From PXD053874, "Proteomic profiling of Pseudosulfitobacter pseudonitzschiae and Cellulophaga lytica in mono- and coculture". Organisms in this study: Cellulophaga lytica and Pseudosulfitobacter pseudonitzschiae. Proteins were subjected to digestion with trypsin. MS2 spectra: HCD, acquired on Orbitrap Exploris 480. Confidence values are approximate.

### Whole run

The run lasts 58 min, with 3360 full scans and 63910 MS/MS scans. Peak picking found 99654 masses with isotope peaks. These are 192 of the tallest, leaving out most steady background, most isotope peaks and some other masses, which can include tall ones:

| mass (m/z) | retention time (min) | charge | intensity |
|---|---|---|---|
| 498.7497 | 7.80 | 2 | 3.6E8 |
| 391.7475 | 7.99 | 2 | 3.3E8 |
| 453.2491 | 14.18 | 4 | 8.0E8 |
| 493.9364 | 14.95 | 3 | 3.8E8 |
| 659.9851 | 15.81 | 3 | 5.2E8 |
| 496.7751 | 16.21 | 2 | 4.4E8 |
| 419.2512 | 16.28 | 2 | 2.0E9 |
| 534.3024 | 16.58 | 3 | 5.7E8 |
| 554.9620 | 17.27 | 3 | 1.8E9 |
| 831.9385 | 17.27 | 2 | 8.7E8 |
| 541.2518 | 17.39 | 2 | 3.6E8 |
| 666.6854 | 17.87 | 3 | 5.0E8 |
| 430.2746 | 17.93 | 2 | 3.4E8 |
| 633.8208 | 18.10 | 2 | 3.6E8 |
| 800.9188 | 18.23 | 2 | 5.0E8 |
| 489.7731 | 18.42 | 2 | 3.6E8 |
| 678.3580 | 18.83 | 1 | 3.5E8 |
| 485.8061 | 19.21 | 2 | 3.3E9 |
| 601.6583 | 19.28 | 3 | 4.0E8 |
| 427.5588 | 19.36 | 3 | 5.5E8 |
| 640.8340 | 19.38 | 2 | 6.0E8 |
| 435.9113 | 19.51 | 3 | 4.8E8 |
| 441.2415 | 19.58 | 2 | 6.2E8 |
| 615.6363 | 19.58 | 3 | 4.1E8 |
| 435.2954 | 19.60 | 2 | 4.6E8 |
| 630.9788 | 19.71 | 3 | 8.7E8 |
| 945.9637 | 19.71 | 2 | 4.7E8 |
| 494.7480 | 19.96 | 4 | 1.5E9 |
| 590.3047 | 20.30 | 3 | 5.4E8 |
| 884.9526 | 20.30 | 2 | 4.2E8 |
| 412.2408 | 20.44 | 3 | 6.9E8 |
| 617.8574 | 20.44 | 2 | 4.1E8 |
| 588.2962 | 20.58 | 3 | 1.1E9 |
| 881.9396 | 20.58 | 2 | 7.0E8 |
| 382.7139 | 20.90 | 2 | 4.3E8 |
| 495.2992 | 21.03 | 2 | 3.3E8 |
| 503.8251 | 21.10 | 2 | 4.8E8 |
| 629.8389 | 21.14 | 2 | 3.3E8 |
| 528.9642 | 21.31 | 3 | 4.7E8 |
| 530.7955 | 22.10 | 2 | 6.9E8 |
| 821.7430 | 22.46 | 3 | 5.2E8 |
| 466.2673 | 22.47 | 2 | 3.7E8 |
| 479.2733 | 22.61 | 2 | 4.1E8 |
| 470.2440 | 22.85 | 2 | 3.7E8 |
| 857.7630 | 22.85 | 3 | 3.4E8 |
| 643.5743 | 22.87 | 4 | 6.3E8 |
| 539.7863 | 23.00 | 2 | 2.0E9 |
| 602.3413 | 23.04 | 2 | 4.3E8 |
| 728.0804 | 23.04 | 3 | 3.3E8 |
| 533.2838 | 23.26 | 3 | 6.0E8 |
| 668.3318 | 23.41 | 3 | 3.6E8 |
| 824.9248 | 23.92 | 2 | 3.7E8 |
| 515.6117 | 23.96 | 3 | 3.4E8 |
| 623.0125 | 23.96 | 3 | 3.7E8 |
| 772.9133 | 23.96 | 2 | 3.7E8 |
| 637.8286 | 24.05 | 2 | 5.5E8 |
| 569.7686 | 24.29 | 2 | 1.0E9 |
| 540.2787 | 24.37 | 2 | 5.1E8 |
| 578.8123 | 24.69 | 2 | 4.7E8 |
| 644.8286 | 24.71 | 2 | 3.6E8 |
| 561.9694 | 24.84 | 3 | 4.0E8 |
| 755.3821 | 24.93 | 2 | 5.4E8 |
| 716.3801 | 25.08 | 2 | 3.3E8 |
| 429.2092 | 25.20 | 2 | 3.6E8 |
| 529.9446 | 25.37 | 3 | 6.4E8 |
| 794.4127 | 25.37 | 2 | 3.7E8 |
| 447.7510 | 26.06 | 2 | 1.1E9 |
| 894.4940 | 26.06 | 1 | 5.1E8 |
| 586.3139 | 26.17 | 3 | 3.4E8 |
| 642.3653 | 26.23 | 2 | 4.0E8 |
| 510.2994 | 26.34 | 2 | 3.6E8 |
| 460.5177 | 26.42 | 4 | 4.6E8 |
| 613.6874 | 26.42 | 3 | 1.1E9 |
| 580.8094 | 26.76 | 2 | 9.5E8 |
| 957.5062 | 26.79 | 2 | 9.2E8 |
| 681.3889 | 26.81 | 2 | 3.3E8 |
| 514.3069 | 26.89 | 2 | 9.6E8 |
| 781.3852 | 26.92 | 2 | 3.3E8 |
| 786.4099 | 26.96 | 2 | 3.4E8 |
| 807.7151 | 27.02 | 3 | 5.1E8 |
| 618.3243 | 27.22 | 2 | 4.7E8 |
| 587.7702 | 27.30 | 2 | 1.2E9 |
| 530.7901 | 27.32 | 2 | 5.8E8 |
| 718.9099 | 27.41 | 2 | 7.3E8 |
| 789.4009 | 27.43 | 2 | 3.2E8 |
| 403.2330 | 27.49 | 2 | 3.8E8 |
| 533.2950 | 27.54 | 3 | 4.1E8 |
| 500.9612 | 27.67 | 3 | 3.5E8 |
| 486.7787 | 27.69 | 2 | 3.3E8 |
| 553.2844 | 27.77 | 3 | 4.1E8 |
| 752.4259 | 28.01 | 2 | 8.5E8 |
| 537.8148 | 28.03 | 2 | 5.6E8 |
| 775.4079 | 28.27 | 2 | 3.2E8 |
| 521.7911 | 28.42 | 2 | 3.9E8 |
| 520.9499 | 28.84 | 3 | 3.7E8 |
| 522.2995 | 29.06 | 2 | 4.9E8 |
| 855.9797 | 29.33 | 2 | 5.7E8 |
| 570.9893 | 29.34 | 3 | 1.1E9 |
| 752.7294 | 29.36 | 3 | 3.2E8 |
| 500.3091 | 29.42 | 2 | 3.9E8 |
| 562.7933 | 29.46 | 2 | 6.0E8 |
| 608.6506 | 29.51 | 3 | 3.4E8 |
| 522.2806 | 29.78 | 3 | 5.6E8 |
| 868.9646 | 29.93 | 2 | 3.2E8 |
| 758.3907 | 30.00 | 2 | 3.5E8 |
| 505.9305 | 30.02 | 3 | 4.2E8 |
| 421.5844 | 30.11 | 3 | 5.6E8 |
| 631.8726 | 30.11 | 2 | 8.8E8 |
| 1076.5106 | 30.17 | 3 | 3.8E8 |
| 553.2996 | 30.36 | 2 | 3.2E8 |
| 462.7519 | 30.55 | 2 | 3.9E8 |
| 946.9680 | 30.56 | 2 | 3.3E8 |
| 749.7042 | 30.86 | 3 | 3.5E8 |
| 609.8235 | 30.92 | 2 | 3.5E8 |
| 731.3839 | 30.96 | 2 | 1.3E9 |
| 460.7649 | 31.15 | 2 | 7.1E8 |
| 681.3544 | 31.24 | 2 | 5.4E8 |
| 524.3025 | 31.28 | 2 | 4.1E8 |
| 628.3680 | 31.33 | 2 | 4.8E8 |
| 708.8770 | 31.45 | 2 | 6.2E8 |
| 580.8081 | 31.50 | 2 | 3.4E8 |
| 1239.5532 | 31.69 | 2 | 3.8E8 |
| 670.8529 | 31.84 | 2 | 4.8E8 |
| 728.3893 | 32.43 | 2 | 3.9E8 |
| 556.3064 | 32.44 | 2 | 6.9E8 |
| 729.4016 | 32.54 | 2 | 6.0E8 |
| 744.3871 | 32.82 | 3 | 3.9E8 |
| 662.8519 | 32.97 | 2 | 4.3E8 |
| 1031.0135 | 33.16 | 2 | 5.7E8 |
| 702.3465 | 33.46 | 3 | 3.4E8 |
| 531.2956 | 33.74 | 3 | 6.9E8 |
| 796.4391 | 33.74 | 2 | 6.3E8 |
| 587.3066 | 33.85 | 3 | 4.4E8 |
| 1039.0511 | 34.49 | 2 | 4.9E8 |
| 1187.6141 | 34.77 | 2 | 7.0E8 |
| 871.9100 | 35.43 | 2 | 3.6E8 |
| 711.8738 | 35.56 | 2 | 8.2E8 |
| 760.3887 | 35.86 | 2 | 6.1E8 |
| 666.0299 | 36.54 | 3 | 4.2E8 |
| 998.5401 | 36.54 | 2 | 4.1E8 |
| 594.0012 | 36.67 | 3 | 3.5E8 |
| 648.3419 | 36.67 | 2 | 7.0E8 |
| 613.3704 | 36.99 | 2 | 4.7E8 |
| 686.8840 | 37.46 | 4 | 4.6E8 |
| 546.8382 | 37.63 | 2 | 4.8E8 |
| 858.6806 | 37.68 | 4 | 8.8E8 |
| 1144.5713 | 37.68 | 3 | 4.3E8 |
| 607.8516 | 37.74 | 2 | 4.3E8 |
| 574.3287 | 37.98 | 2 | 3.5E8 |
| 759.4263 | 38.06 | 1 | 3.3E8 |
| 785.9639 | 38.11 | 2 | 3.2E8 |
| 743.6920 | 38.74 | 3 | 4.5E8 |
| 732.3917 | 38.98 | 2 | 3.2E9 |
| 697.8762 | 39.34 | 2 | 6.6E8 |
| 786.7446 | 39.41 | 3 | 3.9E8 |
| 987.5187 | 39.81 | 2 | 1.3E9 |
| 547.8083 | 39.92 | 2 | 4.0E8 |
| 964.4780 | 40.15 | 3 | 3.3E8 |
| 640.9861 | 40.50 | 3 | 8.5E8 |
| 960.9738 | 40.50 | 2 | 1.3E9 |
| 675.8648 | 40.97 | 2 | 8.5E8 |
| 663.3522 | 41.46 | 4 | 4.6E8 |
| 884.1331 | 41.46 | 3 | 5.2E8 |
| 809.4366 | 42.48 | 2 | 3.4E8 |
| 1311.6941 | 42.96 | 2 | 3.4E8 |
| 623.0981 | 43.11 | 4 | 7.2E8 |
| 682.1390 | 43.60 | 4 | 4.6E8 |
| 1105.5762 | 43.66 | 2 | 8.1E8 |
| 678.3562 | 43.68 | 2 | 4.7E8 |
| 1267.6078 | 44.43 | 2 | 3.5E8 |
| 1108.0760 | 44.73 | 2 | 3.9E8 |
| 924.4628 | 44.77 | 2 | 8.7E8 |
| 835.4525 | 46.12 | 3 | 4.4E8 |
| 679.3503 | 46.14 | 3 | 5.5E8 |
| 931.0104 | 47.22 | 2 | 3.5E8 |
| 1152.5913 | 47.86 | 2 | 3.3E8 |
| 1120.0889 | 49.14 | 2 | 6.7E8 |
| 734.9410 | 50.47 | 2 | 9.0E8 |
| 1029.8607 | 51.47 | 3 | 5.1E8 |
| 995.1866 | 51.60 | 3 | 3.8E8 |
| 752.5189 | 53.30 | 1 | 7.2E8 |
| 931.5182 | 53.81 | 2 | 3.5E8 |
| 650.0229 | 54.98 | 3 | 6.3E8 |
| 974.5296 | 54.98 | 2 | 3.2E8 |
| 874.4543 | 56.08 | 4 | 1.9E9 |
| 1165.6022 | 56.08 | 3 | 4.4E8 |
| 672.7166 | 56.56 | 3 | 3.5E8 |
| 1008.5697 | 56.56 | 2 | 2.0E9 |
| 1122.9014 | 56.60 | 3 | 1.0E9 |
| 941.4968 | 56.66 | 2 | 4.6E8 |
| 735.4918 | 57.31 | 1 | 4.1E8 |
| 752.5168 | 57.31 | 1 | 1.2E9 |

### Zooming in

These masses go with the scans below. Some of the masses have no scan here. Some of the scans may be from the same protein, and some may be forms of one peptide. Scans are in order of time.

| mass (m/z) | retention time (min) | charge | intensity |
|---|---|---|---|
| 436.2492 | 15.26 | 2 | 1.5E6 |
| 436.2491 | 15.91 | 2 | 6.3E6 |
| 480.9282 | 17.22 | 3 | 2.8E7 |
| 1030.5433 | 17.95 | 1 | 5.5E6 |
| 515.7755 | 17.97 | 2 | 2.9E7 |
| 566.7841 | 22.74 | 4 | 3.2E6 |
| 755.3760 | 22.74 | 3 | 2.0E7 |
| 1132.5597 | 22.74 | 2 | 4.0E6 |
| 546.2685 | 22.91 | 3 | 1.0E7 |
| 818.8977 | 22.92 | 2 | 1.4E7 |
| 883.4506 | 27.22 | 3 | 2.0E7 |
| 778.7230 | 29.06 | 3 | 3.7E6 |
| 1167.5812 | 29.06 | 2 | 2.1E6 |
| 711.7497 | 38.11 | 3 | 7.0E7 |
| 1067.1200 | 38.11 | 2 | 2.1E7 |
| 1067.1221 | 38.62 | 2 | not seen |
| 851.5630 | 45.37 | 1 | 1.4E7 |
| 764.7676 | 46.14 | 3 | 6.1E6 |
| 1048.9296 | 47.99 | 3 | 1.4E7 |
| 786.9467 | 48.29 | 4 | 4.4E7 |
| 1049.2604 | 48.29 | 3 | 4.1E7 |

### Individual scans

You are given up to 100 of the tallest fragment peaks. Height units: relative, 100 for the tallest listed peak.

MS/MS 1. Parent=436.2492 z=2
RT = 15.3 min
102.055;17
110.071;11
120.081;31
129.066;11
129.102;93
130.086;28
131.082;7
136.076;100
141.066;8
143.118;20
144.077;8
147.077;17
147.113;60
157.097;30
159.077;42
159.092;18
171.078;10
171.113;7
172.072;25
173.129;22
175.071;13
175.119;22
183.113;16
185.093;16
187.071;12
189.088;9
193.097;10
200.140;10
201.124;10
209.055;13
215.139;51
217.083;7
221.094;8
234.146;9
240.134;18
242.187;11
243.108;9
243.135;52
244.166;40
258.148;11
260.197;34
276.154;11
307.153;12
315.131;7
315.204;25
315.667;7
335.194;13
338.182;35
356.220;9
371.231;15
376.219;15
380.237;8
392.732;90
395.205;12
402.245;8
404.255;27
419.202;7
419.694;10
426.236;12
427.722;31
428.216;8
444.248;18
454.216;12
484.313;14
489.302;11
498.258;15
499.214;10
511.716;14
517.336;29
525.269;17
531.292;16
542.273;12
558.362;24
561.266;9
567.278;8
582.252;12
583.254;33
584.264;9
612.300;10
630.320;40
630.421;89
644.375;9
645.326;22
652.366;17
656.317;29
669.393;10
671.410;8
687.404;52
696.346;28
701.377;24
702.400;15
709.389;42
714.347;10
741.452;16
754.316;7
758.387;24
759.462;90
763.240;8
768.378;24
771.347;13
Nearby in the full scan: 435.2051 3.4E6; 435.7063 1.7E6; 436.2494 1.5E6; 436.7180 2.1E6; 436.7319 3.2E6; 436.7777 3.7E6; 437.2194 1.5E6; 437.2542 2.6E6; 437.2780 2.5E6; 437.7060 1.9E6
Top candidate: SPEANIIK, 99%
Fragment annotation: immonium E (102.055), y1-H2O+ (129.102), y1-NH3+ (130.086), y1+ (147.113), a2+ (157.097), b2+ (185.093), y2-H2O+ (242.187), y4++ (244.166), y2+ (260.197), y7++ (392.732), b5+ (499.214), y5+ (558.362), b6+ (612.300), y6-H2O+ (669.393), y6+ (687.404)
Likely interfering peptide: NGAWEAPK, charge 2, m/z 436.72; its peaks: b2+ (172.072), b3+ (243.108), y3+ (315.204), y4+ (444.248), y7+ (758.387)

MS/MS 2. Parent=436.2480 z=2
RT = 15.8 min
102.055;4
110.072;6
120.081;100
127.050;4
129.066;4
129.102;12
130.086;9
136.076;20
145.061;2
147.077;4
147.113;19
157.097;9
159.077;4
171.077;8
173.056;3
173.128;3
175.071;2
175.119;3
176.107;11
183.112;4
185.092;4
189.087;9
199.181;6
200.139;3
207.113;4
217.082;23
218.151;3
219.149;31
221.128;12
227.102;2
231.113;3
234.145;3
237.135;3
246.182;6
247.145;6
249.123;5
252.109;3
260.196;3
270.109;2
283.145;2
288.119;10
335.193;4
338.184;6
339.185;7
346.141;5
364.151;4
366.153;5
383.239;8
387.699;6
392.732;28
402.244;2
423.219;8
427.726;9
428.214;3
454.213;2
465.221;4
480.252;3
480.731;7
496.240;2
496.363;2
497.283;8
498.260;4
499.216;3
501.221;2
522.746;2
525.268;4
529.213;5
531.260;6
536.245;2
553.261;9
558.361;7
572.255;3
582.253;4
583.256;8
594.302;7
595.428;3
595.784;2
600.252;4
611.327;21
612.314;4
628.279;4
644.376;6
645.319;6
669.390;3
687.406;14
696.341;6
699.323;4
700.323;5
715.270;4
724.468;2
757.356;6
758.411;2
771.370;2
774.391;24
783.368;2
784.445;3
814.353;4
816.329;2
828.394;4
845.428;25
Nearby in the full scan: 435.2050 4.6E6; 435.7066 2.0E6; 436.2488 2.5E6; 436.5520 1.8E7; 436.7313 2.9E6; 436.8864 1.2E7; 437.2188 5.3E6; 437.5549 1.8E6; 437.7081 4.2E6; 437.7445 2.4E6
The same precursor as scan 1. Shared peaks include scan 1's b2+, b5+, y1+, y2+, y5+, y6+ and y7++.
Top candidate: SPEANIIK, 99%
Fragment annotation: immonium E (102.055), y1-H2O+ (129.102), y1-NH3+ (130.086), y1+ (147.113), a2+ (157.097), b2+ (185.092), y2+ (260.196), y7++ (392.732), b5+ (499.216), y5+ (558.361), y6-H2O+ (669.390), y6+ (687.406)
Likely interfering peptide: VFTDAYNNHVK, charge 3, m/z 436.55; its peaks: y2+ (246.182), b2+ (247.145), y3+ (383.239), y4+ (497.283), y5+ (611.327), y6+ (774.391), y7+ (845.428)

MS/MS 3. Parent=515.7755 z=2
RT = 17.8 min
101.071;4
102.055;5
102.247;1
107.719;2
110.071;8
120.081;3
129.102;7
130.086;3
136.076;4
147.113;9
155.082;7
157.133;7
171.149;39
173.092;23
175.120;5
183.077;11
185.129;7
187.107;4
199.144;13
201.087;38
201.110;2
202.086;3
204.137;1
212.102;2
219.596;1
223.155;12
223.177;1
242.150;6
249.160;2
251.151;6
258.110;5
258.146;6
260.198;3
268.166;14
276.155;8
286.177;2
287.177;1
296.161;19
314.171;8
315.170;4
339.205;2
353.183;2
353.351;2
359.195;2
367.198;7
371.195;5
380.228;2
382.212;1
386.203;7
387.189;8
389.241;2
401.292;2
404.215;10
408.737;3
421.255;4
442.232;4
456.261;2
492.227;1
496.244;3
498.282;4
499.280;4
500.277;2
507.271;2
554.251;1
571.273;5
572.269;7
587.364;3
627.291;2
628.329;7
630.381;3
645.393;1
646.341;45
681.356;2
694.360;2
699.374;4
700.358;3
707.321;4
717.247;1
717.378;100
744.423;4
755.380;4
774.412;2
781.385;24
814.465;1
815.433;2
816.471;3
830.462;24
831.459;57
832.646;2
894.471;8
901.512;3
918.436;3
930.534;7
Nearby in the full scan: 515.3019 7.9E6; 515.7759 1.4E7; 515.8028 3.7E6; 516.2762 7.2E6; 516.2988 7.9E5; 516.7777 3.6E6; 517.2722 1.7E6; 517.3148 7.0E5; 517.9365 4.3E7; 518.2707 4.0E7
Top candidate: EAIAELQEK, 99%
Fragment annotation: immonium Q (101.071), a1+ (102.055), y1-H2O+ (129.102), y1-NH3+ (130.086), y1+ (147.113), internal AI-CO (157.133), a2+ (173.092), b2-H2O+ (183.077), internal AI (185.129), b2+ (201.087), internal LQ (242.150), internal QE (258.110), y2-H2O+ (258.146), y2+ (276.155), a3+ (286.177), b3-H2O+ (296.161), b3+ (314.171), internal ELQ-H2O (353.183), y6++ (359.195), b4-H2O+ (367.198), internal ELQ (371.195), y3-H2O+ (386.203), y3-NH3+ (387.189), y3+ (404.215), internal AELQ (442.232), b5-H2O+ (496.244), y4-NH3+ (500.277), y5-H2O+ (628.329), y5+ (646.341), y6-H2O+ (699.374), y6-NH3+ (700.358), y6+ (717.378), y7+ (830.462)
Likely interfering peptide: VVSNIQEIK, charge 2, m/z 515.30; its peaks: b2+ (199.144), y2+ (260.198), y3+ (389.241), y5+ (630.381), y6+ (744.423), y7+ (831.459)

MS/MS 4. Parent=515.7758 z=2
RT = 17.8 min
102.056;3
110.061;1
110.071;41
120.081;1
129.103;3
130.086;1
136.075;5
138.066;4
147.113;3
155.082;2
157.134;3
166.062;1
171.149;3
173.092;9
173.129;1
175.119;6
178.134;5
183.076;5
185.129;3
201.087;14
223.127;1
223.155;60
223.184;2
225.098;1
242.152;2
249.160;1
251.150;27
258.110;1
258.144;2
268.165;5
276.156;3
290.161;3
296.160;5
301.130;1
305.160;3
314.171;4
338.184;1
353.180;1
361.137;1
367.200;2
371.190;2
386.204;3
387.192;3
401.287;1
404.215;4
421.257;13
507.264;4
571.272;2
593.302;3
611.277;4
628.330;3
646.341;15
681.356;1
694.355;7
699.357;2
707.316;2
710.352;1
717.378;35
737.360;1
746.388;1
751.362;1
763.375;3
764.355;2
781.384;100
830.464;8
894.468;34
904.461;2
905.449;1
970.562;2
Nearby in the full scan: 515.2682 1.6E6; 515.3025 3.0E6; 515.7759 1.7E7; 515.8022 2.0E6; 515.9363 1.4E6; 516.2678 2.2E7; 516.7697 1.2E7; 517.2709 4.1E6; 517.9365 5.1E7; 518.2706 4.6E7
Same precursor as scan 3 and at about the same time. Shared peaks include that scan's b2+, b3+, y1+, y2+, y3+, y5+, y6+ and y7+.
Top candidate: EAIAELQEK, 99%
Fragment annotation: a1+ (102.056), y1-H2O+ (129.103), y1-NH3+ (130.086), y1+ (147.113), a2+ (173.092), b2-H2O+ (183.076), b2+ (201.087), y2-H2O+ (258.144), y2+ (276.156), b3-H2O+ (296.160), b3+ (314.171), b4-H2O+ (367.200), y3-H2O+ (386.204), y3-NH3+ (387.192), y3+ (404.215), precursor-NH3++ (507.264), y5-H2O+ (628.330), y5+ (646.341), y6+ (717.378), y7+ (830.464)

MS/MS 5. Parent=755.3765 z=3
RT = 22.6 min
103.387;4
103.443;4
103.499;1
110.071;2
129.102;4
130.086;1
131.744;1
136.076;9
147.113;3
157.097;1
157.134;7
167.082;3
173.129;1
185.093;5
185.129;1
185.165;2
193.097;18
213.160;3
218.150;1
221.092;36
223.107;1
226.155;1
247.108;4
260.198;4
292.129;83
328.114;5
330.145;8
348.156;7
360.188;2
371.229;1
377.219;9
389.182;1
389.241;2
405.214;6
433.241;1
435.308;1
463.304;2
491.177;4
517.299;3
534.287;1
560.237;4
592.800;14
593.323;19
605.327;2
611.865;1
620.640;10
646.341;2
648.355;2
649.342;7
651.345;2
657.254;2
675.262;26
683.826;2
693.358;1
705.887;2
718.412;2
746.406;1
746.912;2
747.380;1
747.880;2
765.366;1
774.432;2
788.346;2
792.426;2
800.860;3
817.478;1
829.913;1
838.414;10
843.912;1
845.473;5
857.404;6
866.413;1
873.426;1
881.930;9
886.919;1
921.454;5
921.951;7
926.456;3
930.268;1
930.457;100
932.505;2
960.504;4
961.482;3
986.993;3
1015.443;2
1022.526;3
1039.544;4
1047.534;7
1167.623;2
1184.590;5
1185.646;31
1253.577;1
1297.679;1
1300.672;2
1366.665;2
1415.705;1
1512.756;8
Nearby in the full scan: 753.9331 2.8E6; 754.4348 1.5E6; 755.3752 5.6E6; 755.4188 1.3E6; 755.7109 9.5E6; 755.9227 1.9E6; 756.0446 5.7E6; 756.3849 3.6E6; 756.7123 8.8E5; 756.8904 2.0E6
Top candidate: GYAIPSYPDDPKDAKEQEIK, 99%
Fragment annotation: y1-H2O+ (129.102), y1-NH3+ (130.086), immonium Y (136.076), y1+ (147.113), internal PS-CO (157.097), internal AI-CO (157.134), internal PS-H2O (167.082), internal PS (185.093), internal AI (185.129), a2+ (193.097), b2+ (221.092), internal PK (226.155), y2+ (260.198), b3+ (292.129), internal PDD (328.114), internal PSY-H2O (330.145), internal PSY (348.156), y3-H2O+ (371.229), a4+ (377.219), y3+ (389.241), b4+ (405.214), internal YPDD (491.177), y4+ (517.299), internal PSYPD (560.237), y10++ (593.323), y5+ (646.341), internal PSYPDD (675.262), y13-H2O++ (747.880), y6+ (774.432), y14++ (838.414), y7+ (845.473), y15++ (881.930), y16-H2O++ (921.454), y16-NH3++ (921.951), y16++ (930.457), y8+ (960.504), y17++ (986.993), y18++ (1022.526), y10+ (1185.646), y11+ (1300.672), y12+ (1415.705), y13+ (1512.756)

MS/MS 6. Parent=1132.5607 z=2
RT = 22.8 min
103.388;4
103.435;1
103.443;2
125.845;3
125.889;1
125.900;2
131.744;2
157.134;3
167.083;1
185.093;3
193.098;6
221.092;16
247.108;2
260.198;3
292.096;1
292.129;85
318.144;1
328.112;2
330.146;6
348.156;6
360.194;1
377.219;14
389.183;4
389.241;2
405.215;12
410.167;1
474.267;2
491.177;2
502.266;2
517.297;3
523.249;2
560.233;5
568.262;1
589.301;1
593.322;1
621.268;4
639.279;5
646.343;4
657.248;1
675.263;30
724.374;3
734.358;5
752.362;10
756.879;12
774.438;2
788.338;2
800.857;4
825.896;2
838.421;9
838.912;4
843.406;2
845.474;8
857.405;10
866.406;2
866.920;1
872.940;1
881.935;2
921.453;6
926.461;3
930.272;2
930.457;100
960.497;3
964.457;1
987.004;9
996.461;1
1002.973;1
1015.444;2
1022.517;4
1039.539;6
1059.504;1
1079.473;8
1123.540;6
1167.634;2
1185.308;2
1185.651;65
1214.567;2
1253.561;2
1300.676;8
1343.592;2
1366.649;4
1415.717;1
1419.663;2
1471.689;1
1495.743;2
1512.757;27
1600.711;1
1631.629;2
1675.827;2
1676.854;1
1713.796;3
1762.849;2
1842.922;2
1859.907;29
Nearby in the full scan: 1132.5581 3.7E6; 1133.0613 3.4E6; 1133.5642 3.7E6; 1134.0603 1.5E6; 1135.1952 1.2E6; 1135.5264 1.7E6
The same neutral mass as scan 5, at another charge and at about the same time. The peaks in common include scan 5's y11+, y12+, y13+, y14++, y15++, y16++, y17++ and y18++.
Top candidate: GYAIPSYPDDPKDAKEQEIK, 99%
Fragment annotation: internal PS-H2O (167.083), internal PS (185.093), a2+ (193.098), b2+ (221.092), y2+ (260.198), b3+ (292.129), internal PDD (328.112), internal PSY-H2O (330.146), internal PSY (348.156), a4+ (377.219), y3+ (389.241), b4+ (405.215), internal YPDD (491.177), b5+ (502.266), y4+ (517.297), internal PSYPD (560.233), b6+ (589.301), y10++ (593.322), y5+ (646.343), internal PSYPDD (675.263), a7+ (724.374), b7-H2O+ (734.358), b7+ (752.362), y13++ (756.879), y6+ (774.438), y14++ (838.421), y7+ (845.474), y15++ (881.935), y16-H2O++ (921.453), y16++ (930.457), y8+ (960.497), b9+ (964.457), y17++ (987.004), b18++ (1002.973), y18++ (1022.517), b19++ (1059.504), b10+ (1079.473), y10-H2O+ (1167.634), y10+ (1185.651), y11+ (1300.676), y12+ (1415.717), b13+ (1419.663), y13-NH3+ (1495.743), y13+ (1512.757), y14+ (1675.827), y15+ (1762.849), y16+ (1859.907)

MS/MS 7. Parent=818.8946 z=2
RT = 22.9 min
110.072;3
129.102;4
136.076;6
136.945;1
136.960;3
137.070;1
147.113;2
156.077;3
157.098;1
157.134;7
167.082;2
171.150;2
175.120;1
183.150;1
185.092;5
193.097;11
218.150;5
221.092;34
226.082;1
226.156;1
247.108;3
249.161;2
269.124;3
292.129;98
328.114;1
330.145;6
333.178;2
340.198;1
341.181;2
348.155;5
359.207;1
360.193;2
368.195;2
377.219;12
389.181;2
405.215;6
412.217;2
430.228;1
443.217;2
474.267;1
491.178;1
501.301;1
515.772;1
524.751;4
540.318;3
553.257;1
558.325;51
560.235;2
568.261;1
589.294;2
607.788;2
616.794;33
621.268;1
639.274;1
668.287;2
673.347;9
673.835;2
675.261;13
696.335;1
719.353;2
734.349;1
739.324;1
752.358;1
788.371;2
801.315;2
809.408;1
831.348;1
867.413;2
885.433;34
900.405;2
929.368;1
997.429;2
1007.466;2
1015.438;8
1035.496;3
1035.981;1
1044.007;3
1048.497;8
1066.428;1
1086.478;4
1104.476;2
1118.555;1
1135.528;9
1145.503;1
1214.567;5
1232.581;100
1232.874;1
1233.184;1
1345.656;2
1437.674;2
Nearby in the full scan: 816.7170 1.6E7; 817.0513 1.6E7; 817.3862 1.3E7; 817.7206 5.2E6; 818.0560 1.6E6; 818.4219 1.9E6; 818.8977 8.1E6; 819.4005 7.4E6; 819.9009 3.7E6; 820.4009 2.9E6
Against scan 6, this peptide measures about 627.33 Da lighter. The peaks in common include scan 6's b2+, b3+, b4+, b6+ and b7+. Moved by the same mass, divided by the ion's charge: that scan's y10+ to 558.325 (y5+ here), y11+ to 673.347 (y6+ here), y12+ to 788.371 (y7+ here), y13+ to 885.433 (y8+ here), y13++ to 443.217 (y8++ here).
Top candidate: GYAIPSYPDDPKDAK, 99%
Fragment annotation: y1-H2O+ (129.102), immonium Y (136.076), y1+ (147.113), internal PS-CO (157.098), internal PS-H2O (167.082), internal PS (185.092), a2+ (193.097), y2+ (218.150), b2+ (221.092), internal PK (226.156), b3+ (292.129), internal PDD (328.114), internal PSY-H2O (330.145), y3+ (333.178), internal DPK (341.181), internal PSY (348.155), a4+ (377.219), b4+ (405.215), internal PKDA (412.217), y8++ (443.217), internal YPDD (491.178), y9++ (524.751), y5-H2O+ (540.318), y5+ (558.325), internal PSYPD (560.235), y10++ (568.261), b6+ (589.294), y11-H2O++ (607.788), y11++ (616.794), internal PDDPKD (668.287), y6+ (673.347), internal PSYPDD (675.261), b7-H2O+ (734.349), b7+ (752.358), y7+ (788.371), y8-H2O+ (867.413), y8+ (885.433), y9+ (1048.497), y10+ (1135.528), y11-H2O+ (1214.567), y11+ (1232.581), y12+ (1345.656)

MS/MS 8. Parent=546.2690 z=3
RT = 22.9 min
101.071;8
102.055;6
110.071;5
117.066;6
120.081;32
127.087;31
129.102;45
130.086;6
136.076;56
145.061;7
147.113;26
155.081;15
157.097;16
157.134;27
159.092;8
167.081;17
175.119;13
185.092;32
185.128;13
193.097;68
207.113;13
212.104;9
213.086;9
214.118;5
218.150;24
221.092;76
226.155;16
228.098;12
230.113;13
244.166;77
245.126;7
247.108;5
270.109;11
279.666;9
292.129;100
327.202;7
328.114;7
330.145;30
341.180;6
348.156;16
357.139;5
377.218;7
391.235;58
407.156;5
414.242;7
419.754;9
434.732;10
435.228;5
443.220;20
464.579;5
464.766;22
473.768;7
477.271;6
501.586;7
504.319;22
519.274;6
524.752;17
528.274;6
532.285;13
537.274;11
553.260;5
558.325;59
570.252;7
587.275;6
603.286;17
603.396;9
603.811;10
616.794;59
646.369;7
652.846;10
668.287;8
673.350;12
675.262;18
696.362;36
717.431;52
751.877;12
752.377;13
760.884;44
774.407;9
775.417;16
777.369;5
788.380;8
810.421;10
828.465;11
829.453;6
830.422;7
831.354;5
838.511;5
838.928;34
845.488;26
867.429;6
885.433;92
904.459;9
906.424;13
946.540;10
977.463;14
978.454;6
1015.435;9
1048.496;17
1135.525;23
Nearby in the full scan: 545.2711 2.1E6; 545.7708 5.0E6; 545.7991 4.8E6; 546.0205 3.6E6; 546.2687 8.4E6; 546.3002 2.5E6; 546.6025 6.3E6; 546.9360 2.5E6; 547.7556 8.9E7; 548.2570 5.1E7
The same neutral mass as scan 7, at another charge and at about the same time. Shared peaks include that scan's y6+, y7+, y8+, y8++, y9+, y9++, y10+ and y11++.
Top candidate: GYAIPSYPDDPKDAK, 99%
Fragment annotation: y1-H2O+ (129.102), y1-NH3+ (130.086), immonium Y (136.076), y1+ (147.113), a2+ (193.097), y2+ (218.150), b2+ (221.092), y5++ (279.666), b3+ (292.129), internal PDD (328.114), internal PSY-H2O (330.145), internal DPK (341.180), internal PSY (348.156), y8++ (443.220), y9++ (524.752), internal PDDPK (553.260), y5+ (558.325), y11++ (616.794), internal PDDPKD (668.287), y6+ (673.350), internal PSYPDD (675.262), y7+ (788.380), y8-H2O+ (867.429), y8+ (885.433), y9+ (1048.496), y10+ (1135.525)
Likely interfering peptide: GSTQNVIFPK, charge 2, m/z 545.80; its peaks: b2+ (145.061), y2+ (244.166), y3+ (391.235), y4+ (504.319), b6+ (587.275), y6+ (717.431), y7+ (845.488), y8+ (946.540)

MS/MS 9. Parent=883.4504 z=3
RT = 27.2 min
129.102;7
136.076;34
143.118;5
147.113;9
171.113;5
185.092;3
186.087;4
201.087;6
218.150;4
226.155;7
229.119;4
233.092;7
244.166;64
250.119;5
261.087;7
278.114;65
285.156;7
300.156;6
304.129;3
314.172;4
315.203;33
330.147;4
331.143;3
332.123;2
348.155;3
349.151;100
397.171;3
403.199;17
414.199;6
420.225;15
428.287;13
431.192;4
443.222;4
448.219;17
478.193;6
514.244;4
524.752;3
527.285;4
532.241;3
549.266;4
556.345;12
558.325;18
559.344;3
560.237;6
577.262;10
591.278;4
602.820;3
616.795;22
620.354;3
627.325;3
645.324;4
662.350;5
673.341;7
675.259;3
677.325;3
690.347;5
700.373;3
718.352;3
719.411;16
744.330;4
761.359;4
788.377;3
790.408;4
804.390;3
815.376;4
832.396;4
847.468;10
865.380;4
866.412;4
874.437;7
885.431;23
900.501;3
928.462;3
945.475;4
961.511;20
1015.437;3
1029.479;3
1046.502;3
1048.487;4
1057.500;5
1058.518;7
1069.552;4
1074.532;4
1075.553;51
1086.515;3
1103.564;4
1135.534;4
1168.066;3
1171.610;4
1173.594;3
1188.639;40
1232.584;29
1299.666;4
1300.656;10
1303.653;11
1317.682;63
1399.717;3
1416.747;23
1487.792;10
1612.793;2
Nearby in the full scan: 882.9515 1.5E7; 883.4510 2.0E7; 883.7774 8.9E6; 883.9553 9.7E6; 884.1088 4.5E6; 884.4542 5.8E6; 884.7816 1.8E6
Compared with scan 8, the neutral mass is about 1011.54 Da heavier. Recurring here: scan 8's y5+, y7+, y8+, y8++, y9+, y9++, y10+ and y11++. Shifted by that mass: scan 8's b3+ to 1303.653 (b12+ here).
Top candidate: EAIAELQEKGYAIPSYPDDPKDAK, 90%
Fragment annotation: y1-H2O+ (129.102), immonium Y (136.076), y1+ (147.113), b2+ (201.087), y2+ (218.150), b3+ (314.172), internal PSY-H2O (330.147), internal PSY (348.155), internal KGYA (420.225), y8++ (443.222), b5+ (514.244), y9++ (524.752), y5+ (558.325), internal PSYPD (560.237), y11++ (616.795), internal PSYPDD (675.259), y7+ (788.377), y16-NH3++ (874.437), y8+ (885.431), y9+ (1048.487), b10+ (1069.552), y10+ (1135.534), y21++ (1168.066), y11+ (1232.584), b12+ (1303.653), b13-NH3+ (1399.717), b13+ (1416.747)

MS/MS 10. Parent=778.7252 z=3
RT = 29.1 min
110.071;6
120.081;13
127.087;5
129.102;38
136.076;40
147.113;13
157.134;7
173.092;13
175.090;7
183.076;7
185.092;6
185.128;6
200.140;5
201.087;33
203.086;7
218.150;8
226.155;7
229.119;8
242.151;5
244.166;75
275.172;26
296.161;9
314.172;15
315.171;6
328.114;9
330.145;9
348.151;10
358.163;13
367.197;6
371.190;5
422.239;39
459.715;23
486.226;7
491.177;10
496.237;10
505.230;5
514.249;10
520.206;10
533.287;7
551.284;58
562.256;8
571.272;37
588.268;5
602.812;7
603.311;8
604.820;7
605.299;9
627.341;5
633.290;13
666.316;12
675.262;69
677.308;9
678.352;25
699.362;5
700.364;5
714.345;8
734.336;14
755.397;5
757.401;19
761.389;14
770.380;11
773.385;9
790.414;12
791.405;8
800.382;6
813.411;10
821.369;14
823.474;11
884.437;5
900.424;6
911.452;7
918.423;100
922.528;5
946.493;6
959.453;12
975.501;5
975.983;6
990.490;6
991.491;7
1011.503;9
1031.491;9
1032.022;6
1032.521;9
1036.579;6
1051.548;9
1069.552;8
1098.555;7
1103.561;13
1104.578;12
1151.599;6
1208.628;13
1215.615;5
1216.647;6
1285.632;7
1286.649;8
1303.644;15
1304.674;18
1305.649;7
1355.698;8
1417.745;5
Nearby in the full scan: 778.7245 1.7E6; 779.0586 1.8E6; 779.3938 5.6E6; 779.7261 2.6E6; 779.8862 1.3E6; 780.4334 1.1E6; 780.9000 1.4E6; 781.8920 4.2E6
Against scan 9, this peptide measures about 314.18 Da lighter. The peaks in common include scan 9's b2+, b3+, b5+, b10+, b12+ and y1+. Moved by the same mass, divided by the ion's charge: scan 9's y10+ to 821.369 (y7+ here), y11+ to 918.423 (y8+ here), y11++ to 459.715 (y8++ here).
Top candidate: EAIAELQEKGYAIPSYPDDPK, 99%
Fragment annotation: y1-H2O+ (129.102), immonium Y (136.076), y1+ (147.113), a2+ (173.092), b2-H2O+ (183.076), b2+ (201.087), y2-H2O+ (226.155), y2+ (244.166), b3-H2O+ (296.161), b3+ (314.172), internal PDD (328.114), b4-H2O+ (367.197), internal ELQ (371.190), y8++ (459.715), internal YPDD (491.177), b5-H2O+ (496.237), b5+ (514.249), y5+ (571.272), b6+ (627.341), internal PSYPDD (675.262), b13-NH3++ (700.364), y6+ (734.336), b7+ (755.397), b14++ (757.401), y7+ (821.369), b8+ (884.437), y8-H2O+ (900.424), y8+ (918.423), y9+ (1031.491), b10-H2O+ (1051.548), b10+ (1069.552), b12-H2O+ (1285.632), b12+ (1303.644)

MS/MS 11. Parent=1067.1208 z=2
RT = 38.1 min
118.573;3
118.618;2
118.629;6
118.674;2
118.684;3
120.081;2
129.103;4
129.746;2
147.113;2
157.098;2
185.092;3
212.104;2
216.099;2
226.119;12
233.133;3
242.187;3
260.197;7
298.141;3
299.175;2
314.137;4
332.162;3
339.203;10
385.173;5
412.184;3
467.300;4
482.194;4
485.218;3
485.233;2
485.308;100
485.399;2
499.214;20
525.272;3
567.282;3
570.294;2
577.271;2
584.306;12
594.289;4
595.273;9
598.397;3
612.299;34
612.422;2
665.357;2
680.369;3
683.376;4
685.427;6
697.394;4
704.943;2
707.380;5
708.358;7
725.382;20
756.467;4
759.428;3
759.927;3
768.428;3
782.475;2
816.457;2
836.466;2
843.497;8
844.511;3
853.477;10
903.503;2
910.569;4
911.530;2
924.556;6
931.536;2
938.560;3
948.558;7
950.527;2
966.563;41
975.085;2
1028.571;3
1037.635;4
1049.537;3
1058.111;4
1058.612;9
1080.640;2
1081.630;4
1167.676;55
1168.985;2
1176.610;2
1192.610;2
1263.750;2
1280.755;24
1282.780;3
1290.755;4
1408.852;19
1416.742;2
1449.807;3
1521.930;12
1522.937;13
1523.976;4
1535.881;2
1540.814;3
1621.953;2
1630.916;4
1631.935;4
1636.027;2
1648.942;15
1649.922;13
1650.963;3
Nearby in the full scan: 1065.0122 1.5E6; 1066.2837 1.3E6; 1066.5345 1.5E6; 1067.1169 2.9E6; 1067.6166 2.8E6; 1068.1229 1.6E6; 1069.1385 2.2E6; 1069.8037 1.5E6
Against scan 1, the neutral mass is about 1261.74 Da heavier. The peaks in common include that scan's b2+, b5+, b6+, y1+ and y2+.
Top candidate: SPEANIIKLPNISASIPQLK, 99%
Fragment annotation: y1-H2O+ (129.103), y1+ (147.113), a2+ (157.098), b2+ (185.092), internal PN (212.104), internal PQ (226.119), y2-H2O+ (242.187), y2+ (260.197), internal PEA (298.141), b3+ (314.137), internal IPQ (339.203), b4+ (385.173), internal PEAN (412.184), y4-H2O+ (467.300), b5-NH3+ (482.194), y4+ (485.308), b5+ (499.214), a6+ (584.306), b6-H2O+ (594.289), b6-NH3+ (595.273), y5+ (598.397), b6+ (612.299), y6+ (685.427), a7+ (697.394), y13++ (704.943), b7-H2O+ (707.380), b7-NH3+ (708.358), b7+ (725.382), y7+ (756.467), b15-H2O++ (759.428), b15-NH3++ (759.927), b15++ (768.428), b16-NH3++ (816.457), b8-NH3+ (836.466), y8+ (843.497), b8+ (853.477), y17++ (910.569), y9-H2O+ (938.560), b9-H2O+ (948.558), b9+ (966.563), y18++ (975.085), precursor-H2O++ (1058.111), precursor-NH3++ (1058.612), y11+ (1167.676), y12-NH3+ (1263.750), y12+ (1280.755), b12+ (1290.755), y13+ (1408.852), y14+ (1521.930), y14+ M+1 (1522.937), b16-H2O+ (1630.916), b16+ (1648.942)

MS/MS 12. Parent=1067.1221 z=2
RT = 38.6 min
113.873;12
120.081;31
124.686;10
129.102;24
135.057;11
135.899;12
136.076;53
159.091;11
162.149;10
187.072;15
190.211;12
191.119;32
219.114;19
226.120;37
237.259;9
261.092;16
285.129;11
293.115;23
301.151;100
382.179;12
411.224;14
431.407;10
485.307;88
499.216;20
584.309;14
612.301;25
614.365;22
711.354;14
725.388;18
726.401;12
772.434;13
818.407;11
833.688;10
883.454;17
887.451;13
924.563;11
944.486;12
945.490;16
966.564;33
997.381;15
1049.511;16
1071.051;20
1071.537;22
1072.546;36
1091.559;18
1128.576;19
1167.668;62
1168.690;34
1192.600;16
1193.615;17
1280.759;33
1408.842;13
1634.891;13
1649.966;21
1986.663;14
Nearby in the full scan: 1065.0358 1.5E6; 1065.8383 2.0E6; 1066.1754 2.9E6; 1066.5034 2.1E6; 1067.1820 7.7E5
Same precursor as scan 11. The peaks in common include that scan's b5+, b6+, b7+, b9+, y4+, y11+, y12+ and y13+.
Top candidate: SPEANIIKLPNISASIPQLK, 90%
Fragment annotation: y1-H2O+ (129.102), y4+ (485.307), b5+ (499.216), a6+ (584.309), b6+ (612.301), b7+ (725.388), b9+ (966.564), y11+ (1167.668), y12+ (1280.759), y13+ (1408.842)

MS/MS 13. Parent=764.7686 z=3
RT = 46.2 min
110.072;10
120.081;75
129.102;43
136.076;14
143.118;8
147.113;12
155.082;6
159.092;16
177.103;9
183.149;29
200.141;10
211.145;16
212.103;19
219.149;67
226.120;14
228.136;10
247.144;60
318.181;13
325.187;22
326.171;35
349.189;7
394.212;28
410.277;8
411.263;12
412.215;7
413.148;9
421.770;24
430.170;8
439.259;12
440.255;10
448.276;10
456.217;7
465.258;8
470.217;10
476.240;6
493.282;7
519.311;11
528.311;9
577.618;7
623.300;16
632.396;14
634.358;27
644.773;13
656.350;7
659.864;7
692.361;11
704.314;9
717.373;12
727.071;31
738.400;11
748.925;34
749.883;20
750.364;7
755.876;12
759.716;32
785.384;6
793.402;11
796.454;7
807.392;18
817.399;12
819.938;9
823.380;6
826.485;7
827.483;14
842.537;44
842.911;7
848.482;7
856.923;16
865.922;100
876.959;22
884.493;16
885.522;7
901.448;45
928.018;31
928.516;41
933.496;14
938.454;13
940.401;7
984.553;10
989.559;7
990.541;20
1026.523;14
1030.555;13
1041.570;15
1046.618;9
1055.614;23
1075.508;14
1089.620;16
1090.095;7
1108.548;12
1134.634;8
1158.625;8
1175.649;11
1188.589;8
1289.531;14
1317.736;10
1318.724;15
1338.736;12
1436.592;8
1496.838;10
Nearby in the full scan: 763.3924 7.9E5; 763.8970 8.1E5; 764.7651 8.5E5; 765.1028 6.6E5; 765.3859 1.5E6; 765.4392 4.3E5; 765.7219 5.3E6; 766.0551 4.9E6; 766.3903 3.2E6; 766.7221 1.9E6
Top candidate: LPNISASIPQLKEAIAELQEK, 90%
Fragment annotation: y1-H2O+ (129.102), y1+ (147.113), a2+ (183.149), b2+ (211.145), b3+ (325.187), y6+ (717.373), y20+++ (727.071), y13++ (748.925), b8+ (796.454), y16++ (884.493), y17++ (928.018), y17++ M+1 (928.516), y18++ (984.553), y9+ (1030.555), y19++ (1041.570), y20++ (1090.095), b11+ (1134.634), y10+ (1158.625), y13+ (1496.838)
Likely interfering peptide: QDWINYHYEGFPLIASLTK, charge 3, m/z 765.72; its peaks: b3+ (430.170), y4+ (448.276), y5+ (519.311), y6+ (632.396), y8+ (842.537), y10+ (1046.618), y12+ (1338.736)

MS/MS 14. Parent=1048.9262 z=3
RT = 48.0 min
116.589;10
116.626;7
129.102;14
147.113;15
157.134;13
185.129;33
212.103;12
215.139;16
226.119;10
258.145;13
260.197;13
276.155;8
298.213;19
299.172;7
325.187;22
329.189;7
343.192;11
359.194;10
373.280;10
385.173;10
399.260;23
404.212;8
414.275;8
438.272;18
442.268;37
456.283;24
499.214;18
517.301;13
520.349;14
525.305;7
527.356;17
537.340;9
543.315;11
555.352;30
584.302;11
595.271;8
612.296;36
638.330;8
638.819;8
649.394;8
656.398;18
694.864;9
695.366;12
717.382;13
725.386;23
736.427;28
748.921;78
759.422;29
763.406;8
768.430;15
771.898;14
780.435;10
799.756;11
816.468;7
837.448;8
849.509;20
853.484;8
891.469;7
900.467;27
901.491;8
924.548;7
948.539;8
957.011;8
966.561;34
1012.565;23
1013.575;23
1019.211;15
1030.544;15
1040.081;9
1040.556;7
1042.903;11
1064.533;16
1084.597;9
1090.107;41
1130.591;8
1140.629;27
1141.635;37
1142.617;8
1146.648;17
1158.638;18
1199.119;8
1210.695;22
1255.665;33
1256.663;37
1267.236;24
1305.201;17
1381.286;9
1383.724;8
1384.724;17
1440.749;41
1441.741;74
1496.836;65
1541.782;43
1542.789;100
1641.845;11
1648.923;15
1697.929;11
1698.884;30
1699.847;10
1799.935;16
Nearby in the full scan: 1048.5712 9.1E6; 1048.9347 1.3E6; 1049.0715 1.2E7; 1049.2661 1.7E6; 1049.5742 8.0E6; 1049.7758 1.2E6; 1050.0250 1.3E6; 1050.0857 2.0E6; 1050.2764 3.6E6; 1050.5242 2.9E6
Against scan 13, the neutral mass is about 852.47 Da heavier. Shared peaks include that scan's y1+, y6+, y9+, y10+, y13+, y13++ and y20++. Moved by the same mass: that scan's b8+ to 1648.923 (b16+ here).
Top candidate: SPEANIIKLPNISASIPQLKEAIAELQEK, 99%
Fragment annotation: y1-H2O+ (129.102), y1+ (147.113), y2-H2O+ (258.145), y2+ (276.155), internal ANI (299.172), internal LPN (325.187), y6++ (359.194), b4+ (385.173), y3+ (404.212), internal LPNI (438.272), internal LKEA (442.268), b5+ (499.214), y4+ (517.301), a6+ (584.302), b6-NH3+ (595.271), b6+ (612.296), y6+ (717.382), b7+ (725.386), y13++ (748.921), b15-H2O++ (759.422), b15++ (768.430), b16-NH3++ (816.468), b8+ (853.484), y8+ (901.491), b9+ (966.561), y9+ (1030.544), y20++ (1090.107), y10-H2O+ (1140.629), y10-H2O+ M+1 (1141.635), y21++ (1146.648), y10+ (1158.638), y22++ (1210.695), y23++ (1267.236), y13+ (1496.836), b16+ (1648.923)

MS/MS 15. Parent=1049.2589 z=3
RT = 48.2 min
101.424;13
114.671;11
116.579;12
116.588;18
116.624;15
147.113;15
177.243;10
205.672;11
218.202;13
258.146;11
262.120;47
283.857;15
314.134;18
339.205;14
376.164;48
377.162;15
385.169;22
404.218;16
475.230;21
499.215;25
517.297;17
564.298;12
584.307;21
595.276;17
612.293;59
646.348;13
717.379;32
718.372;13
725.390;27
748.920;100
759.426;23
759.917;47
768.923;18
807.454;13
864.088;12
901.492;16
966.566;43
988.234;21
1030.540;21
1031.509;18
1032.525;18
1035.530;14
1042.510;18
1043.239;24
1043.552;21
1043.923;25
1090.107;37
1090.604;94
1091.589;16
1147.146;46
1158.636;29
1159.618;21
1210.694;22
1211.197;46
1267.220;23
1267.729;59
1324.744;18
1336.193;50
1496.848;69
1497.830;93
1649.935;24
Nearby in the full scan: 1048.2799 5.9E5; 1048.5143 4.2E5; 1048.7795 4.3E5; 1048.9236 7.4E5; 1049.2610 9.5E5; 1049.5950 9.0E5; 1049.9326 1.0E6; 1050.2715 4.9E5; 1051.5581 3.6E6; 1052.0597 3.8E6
Top candidate: SPEANIIKLPN(deam)ISASIPQLKEAIAELQEK, 50% or SPEANIIKLPNISASIPQLKEAIAELQEK via the M+1 peak, 35%
The extra dalton could be deamidation or an isotope peak.
Fragment annotation for the first candidate: y1+ (147.113), y2-H2O+ (258.146), b3+ (314.134), internal IPQ (339.205), b4+ (385.169), y3+ (404.218), b5+ (499.215), y4+ (517.297), a6+ (584.307), b6-NH3+ (595.276), b6+ (612.293), y5+ (646.348), y6+ (717.379), b7+ (725.390), y13++ (748.920), b15-H2O++ (759.917), b15++ (768.923), y8+ (901.492), b9+ (966.566), y9+ (1030.540), precursor-H2O+++ (1043.239), y20++ (1090.604), y21++ (1147.146), y10+ (1158.636), y22++ (1211.197), y23++ (1267.729), y13+ (1496.848), b16+ (1649.935)

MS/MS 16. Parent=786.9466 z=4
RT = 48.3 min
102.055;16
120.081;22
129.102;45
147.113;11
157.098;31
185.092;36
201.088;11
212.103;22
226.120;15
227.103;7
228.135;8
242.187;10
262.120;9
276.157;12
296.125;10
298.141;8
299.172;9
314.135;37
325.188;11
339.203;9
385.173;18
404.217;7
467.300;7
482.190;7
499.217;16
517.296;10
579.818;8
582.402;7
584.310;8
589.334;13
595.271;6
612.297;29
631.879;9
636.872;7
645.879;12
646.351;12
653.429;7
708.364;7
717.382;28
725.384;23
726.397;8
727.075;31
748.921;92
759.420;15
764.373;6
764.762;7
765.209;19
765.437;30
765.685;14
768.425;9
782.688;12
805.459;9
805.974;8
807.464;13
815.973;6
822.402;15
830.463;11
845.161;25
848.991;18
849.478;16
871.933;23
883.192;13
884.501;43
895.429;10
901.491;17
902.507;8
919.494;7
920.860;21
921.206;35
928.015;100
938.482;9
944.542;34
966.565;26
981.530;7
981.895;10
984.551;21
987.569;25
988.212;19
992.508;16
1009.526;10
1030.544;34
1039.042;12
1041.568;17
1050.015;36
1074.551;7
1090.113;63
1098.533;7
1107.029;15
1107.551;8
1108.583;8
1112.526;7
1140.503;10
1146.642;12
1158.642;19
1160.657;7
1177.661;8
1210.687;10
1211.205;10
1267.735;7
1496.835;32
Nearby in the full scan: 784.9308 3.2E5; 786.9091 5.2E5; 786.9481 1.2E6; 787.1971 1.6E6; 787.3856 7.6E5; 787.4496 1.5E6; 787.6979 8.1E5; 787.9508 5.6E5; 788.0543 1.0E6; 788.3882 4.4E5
The same neutral mass as scan 14, at another charge and at about the same time. Recurring here: scan 14's y8+, y9+, y10+, y13+, y13++, y20++, y21++ and y22++.
Top candidate: SPEANIIKLPNISASIPQLKEAIAELQEK, 99%
Fragment annotation: immonium E (102.055), y1-H2O+ (129.102), y1+ (147.113), a2+ (157.098), b2+ (185.092), internal EA (201.088), internal PN (212.103), internal PQ (226.120), internal PE (227.103), internal NI (228.135), internal IK (242.187), y2+ (276.157), b3-H2O+ (296.125), internal PEA (298.141), internal ANI (299.172), b3+ (314.135), internal LPN (325.188), internal IPQ (339.203), b4+ (385.173), y3+ (404.217), internal PQLK (467.300), b5-NH3+ (482.190), b5+ (499.217), y4+ (517.296), y10++ (579.818), a6+ (584.310), b11++ (589.334), b6-NH3+ (595.271), b6+ (612.297), b12-H2O++ (636.872), b12++ (645.879), y5+ (646.351), b7-NH3+ (708.364), y6+ (717.382), b7+ (725.384), y20+++ (727.075), y13++ (748.921), b15-H2O++ (759.420), y21+++ (764.762), b15++ (768.425), precursor-NH3++++ (782.688), y14++ (805.459), y22+++ (807.464), b16-H2O++ (815.973), y7+ (830.463), y23+++ (845.161), y15++ (848.991), y16++ (884.501), y8+ (901.491), y17-NH3++ (919.494), y25+++ (920.860), y17++ (928.015), y26+++ (944.542), b9+ (966.565), y18++ (984.551), y27+++ (987.569), y9+ (1030.544), y19++ (1041.568), y20++ (1090.113), y21++ (1146.642), y10+ (1158.642), b11+ (1177.661), y22++ (1210.687), y13+ (1496.835)

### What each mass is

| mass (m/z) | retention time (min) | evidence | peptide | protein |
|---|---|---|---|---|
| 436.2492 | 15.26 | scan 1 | SPEANIIK | Isocitrate dehydrogenase [NADP] (F0RFA8) |
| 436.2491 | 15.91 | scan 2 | SPEANIIK | Isocitrate dehydrogenase [NADP] (F0RFA8) |
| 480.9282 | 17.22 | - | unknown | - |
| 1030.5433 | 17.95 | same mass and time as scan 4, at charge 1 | EAIAELQEK | Isocitrate dehydrogenase [NADP] (F0RFA8) |
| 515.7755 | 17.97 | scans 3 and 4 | EAIAELQEK | Isocitrate dehydrogenase [NADP] (F0RFA8) |
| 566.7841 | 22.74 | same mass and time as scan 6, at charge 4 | GYAIPSYPDDPKDAKEQEIK | Isocitrate dehydrogenase [NADP] (F0RFA8) |
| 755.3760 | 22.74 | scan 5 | GYAIPSYPDDPKDAKEQEIK | Isocitrate dehydrogenase [NADP] (F0RFA8) |
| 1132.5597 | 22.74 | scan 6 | GYAIPSYPDDPKDAKEQEIK | Isocitrate dehydrogenase [NADP] (F0RFA8) |
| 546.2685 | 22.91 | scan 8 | GYAIPSYPDDPKDAK | Isocitrate dehydrogenase [NADP] (F0RFA8) |
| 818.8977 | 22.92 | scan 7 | GYAIPSYPDDPKDAK | Isocitrate dehydrogenase [NADP] (F0RFA8) |
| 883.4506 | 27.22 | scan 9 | EAIAELQEKGYAIPSYPDDPKDAK | Isocitrate dehydrogenase [NADP] (F0RFA8) |
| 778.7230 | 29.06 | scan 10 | EAIAELQEKGYAIPSYPDDPK | Isocitrate dehydrogenase [NADP] (F0RFA8) |
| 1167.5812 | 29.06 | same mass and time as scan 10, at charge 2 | EAIAELQEKGYAIPSYPDDPK | Isocitrate dehydrogenase [NADP] (F0RFA8) |
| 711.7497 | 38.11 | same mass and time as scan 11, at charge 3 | SPEANIIKLPNISASIPQLK | Isocitrate dehydrogenase [NADP] (F0RFA8) |
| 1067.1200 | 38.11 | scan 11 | SPEANIIKLPNISASIPQLK | Isocitrate dehydrogenase [NADP] (F0RFA8) |
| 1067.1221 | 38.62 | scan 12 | SPEANIIKLPNISASIPQLK | Isocitrate dehydrogenase [NADP] (F0RFA8) |
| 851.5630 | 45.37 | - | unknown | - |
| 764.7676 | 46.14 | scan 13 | LPNISASIPQLKEAIAELQEK | Isocitrate dehydrogenase [NADP] (F0RFA8) |
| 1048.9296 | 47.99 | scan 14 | SPEANIIKLPNISASIPQLKEAIAELQEK | Isocitrate dehydrogenase [NADP] (F0RFA8) |
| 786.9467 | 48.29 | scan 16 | SPEANIIKLPNISASIPQLKEAIAELQEK | Isocitrate dehydrogenase [NADP] (F0RFA8) |
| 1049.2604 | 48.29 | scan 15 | SPEANIIKLPN(deam)ISASIPQLKEAIAELQEK (uncertain) | Isocitrate dehydrogenase [NADP] (F0RFA8) |

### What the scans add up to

- Scans 1, 2, 3, 4, 5, 6, 7, 8, 9, 10, 11, 12, 13, 14, 15 and 16: 9 peptides of Isocitrate dehydrogenase [NADP] (Celly_0015, F0RFA8). These scans cover residues 73-121 of its 736 residues.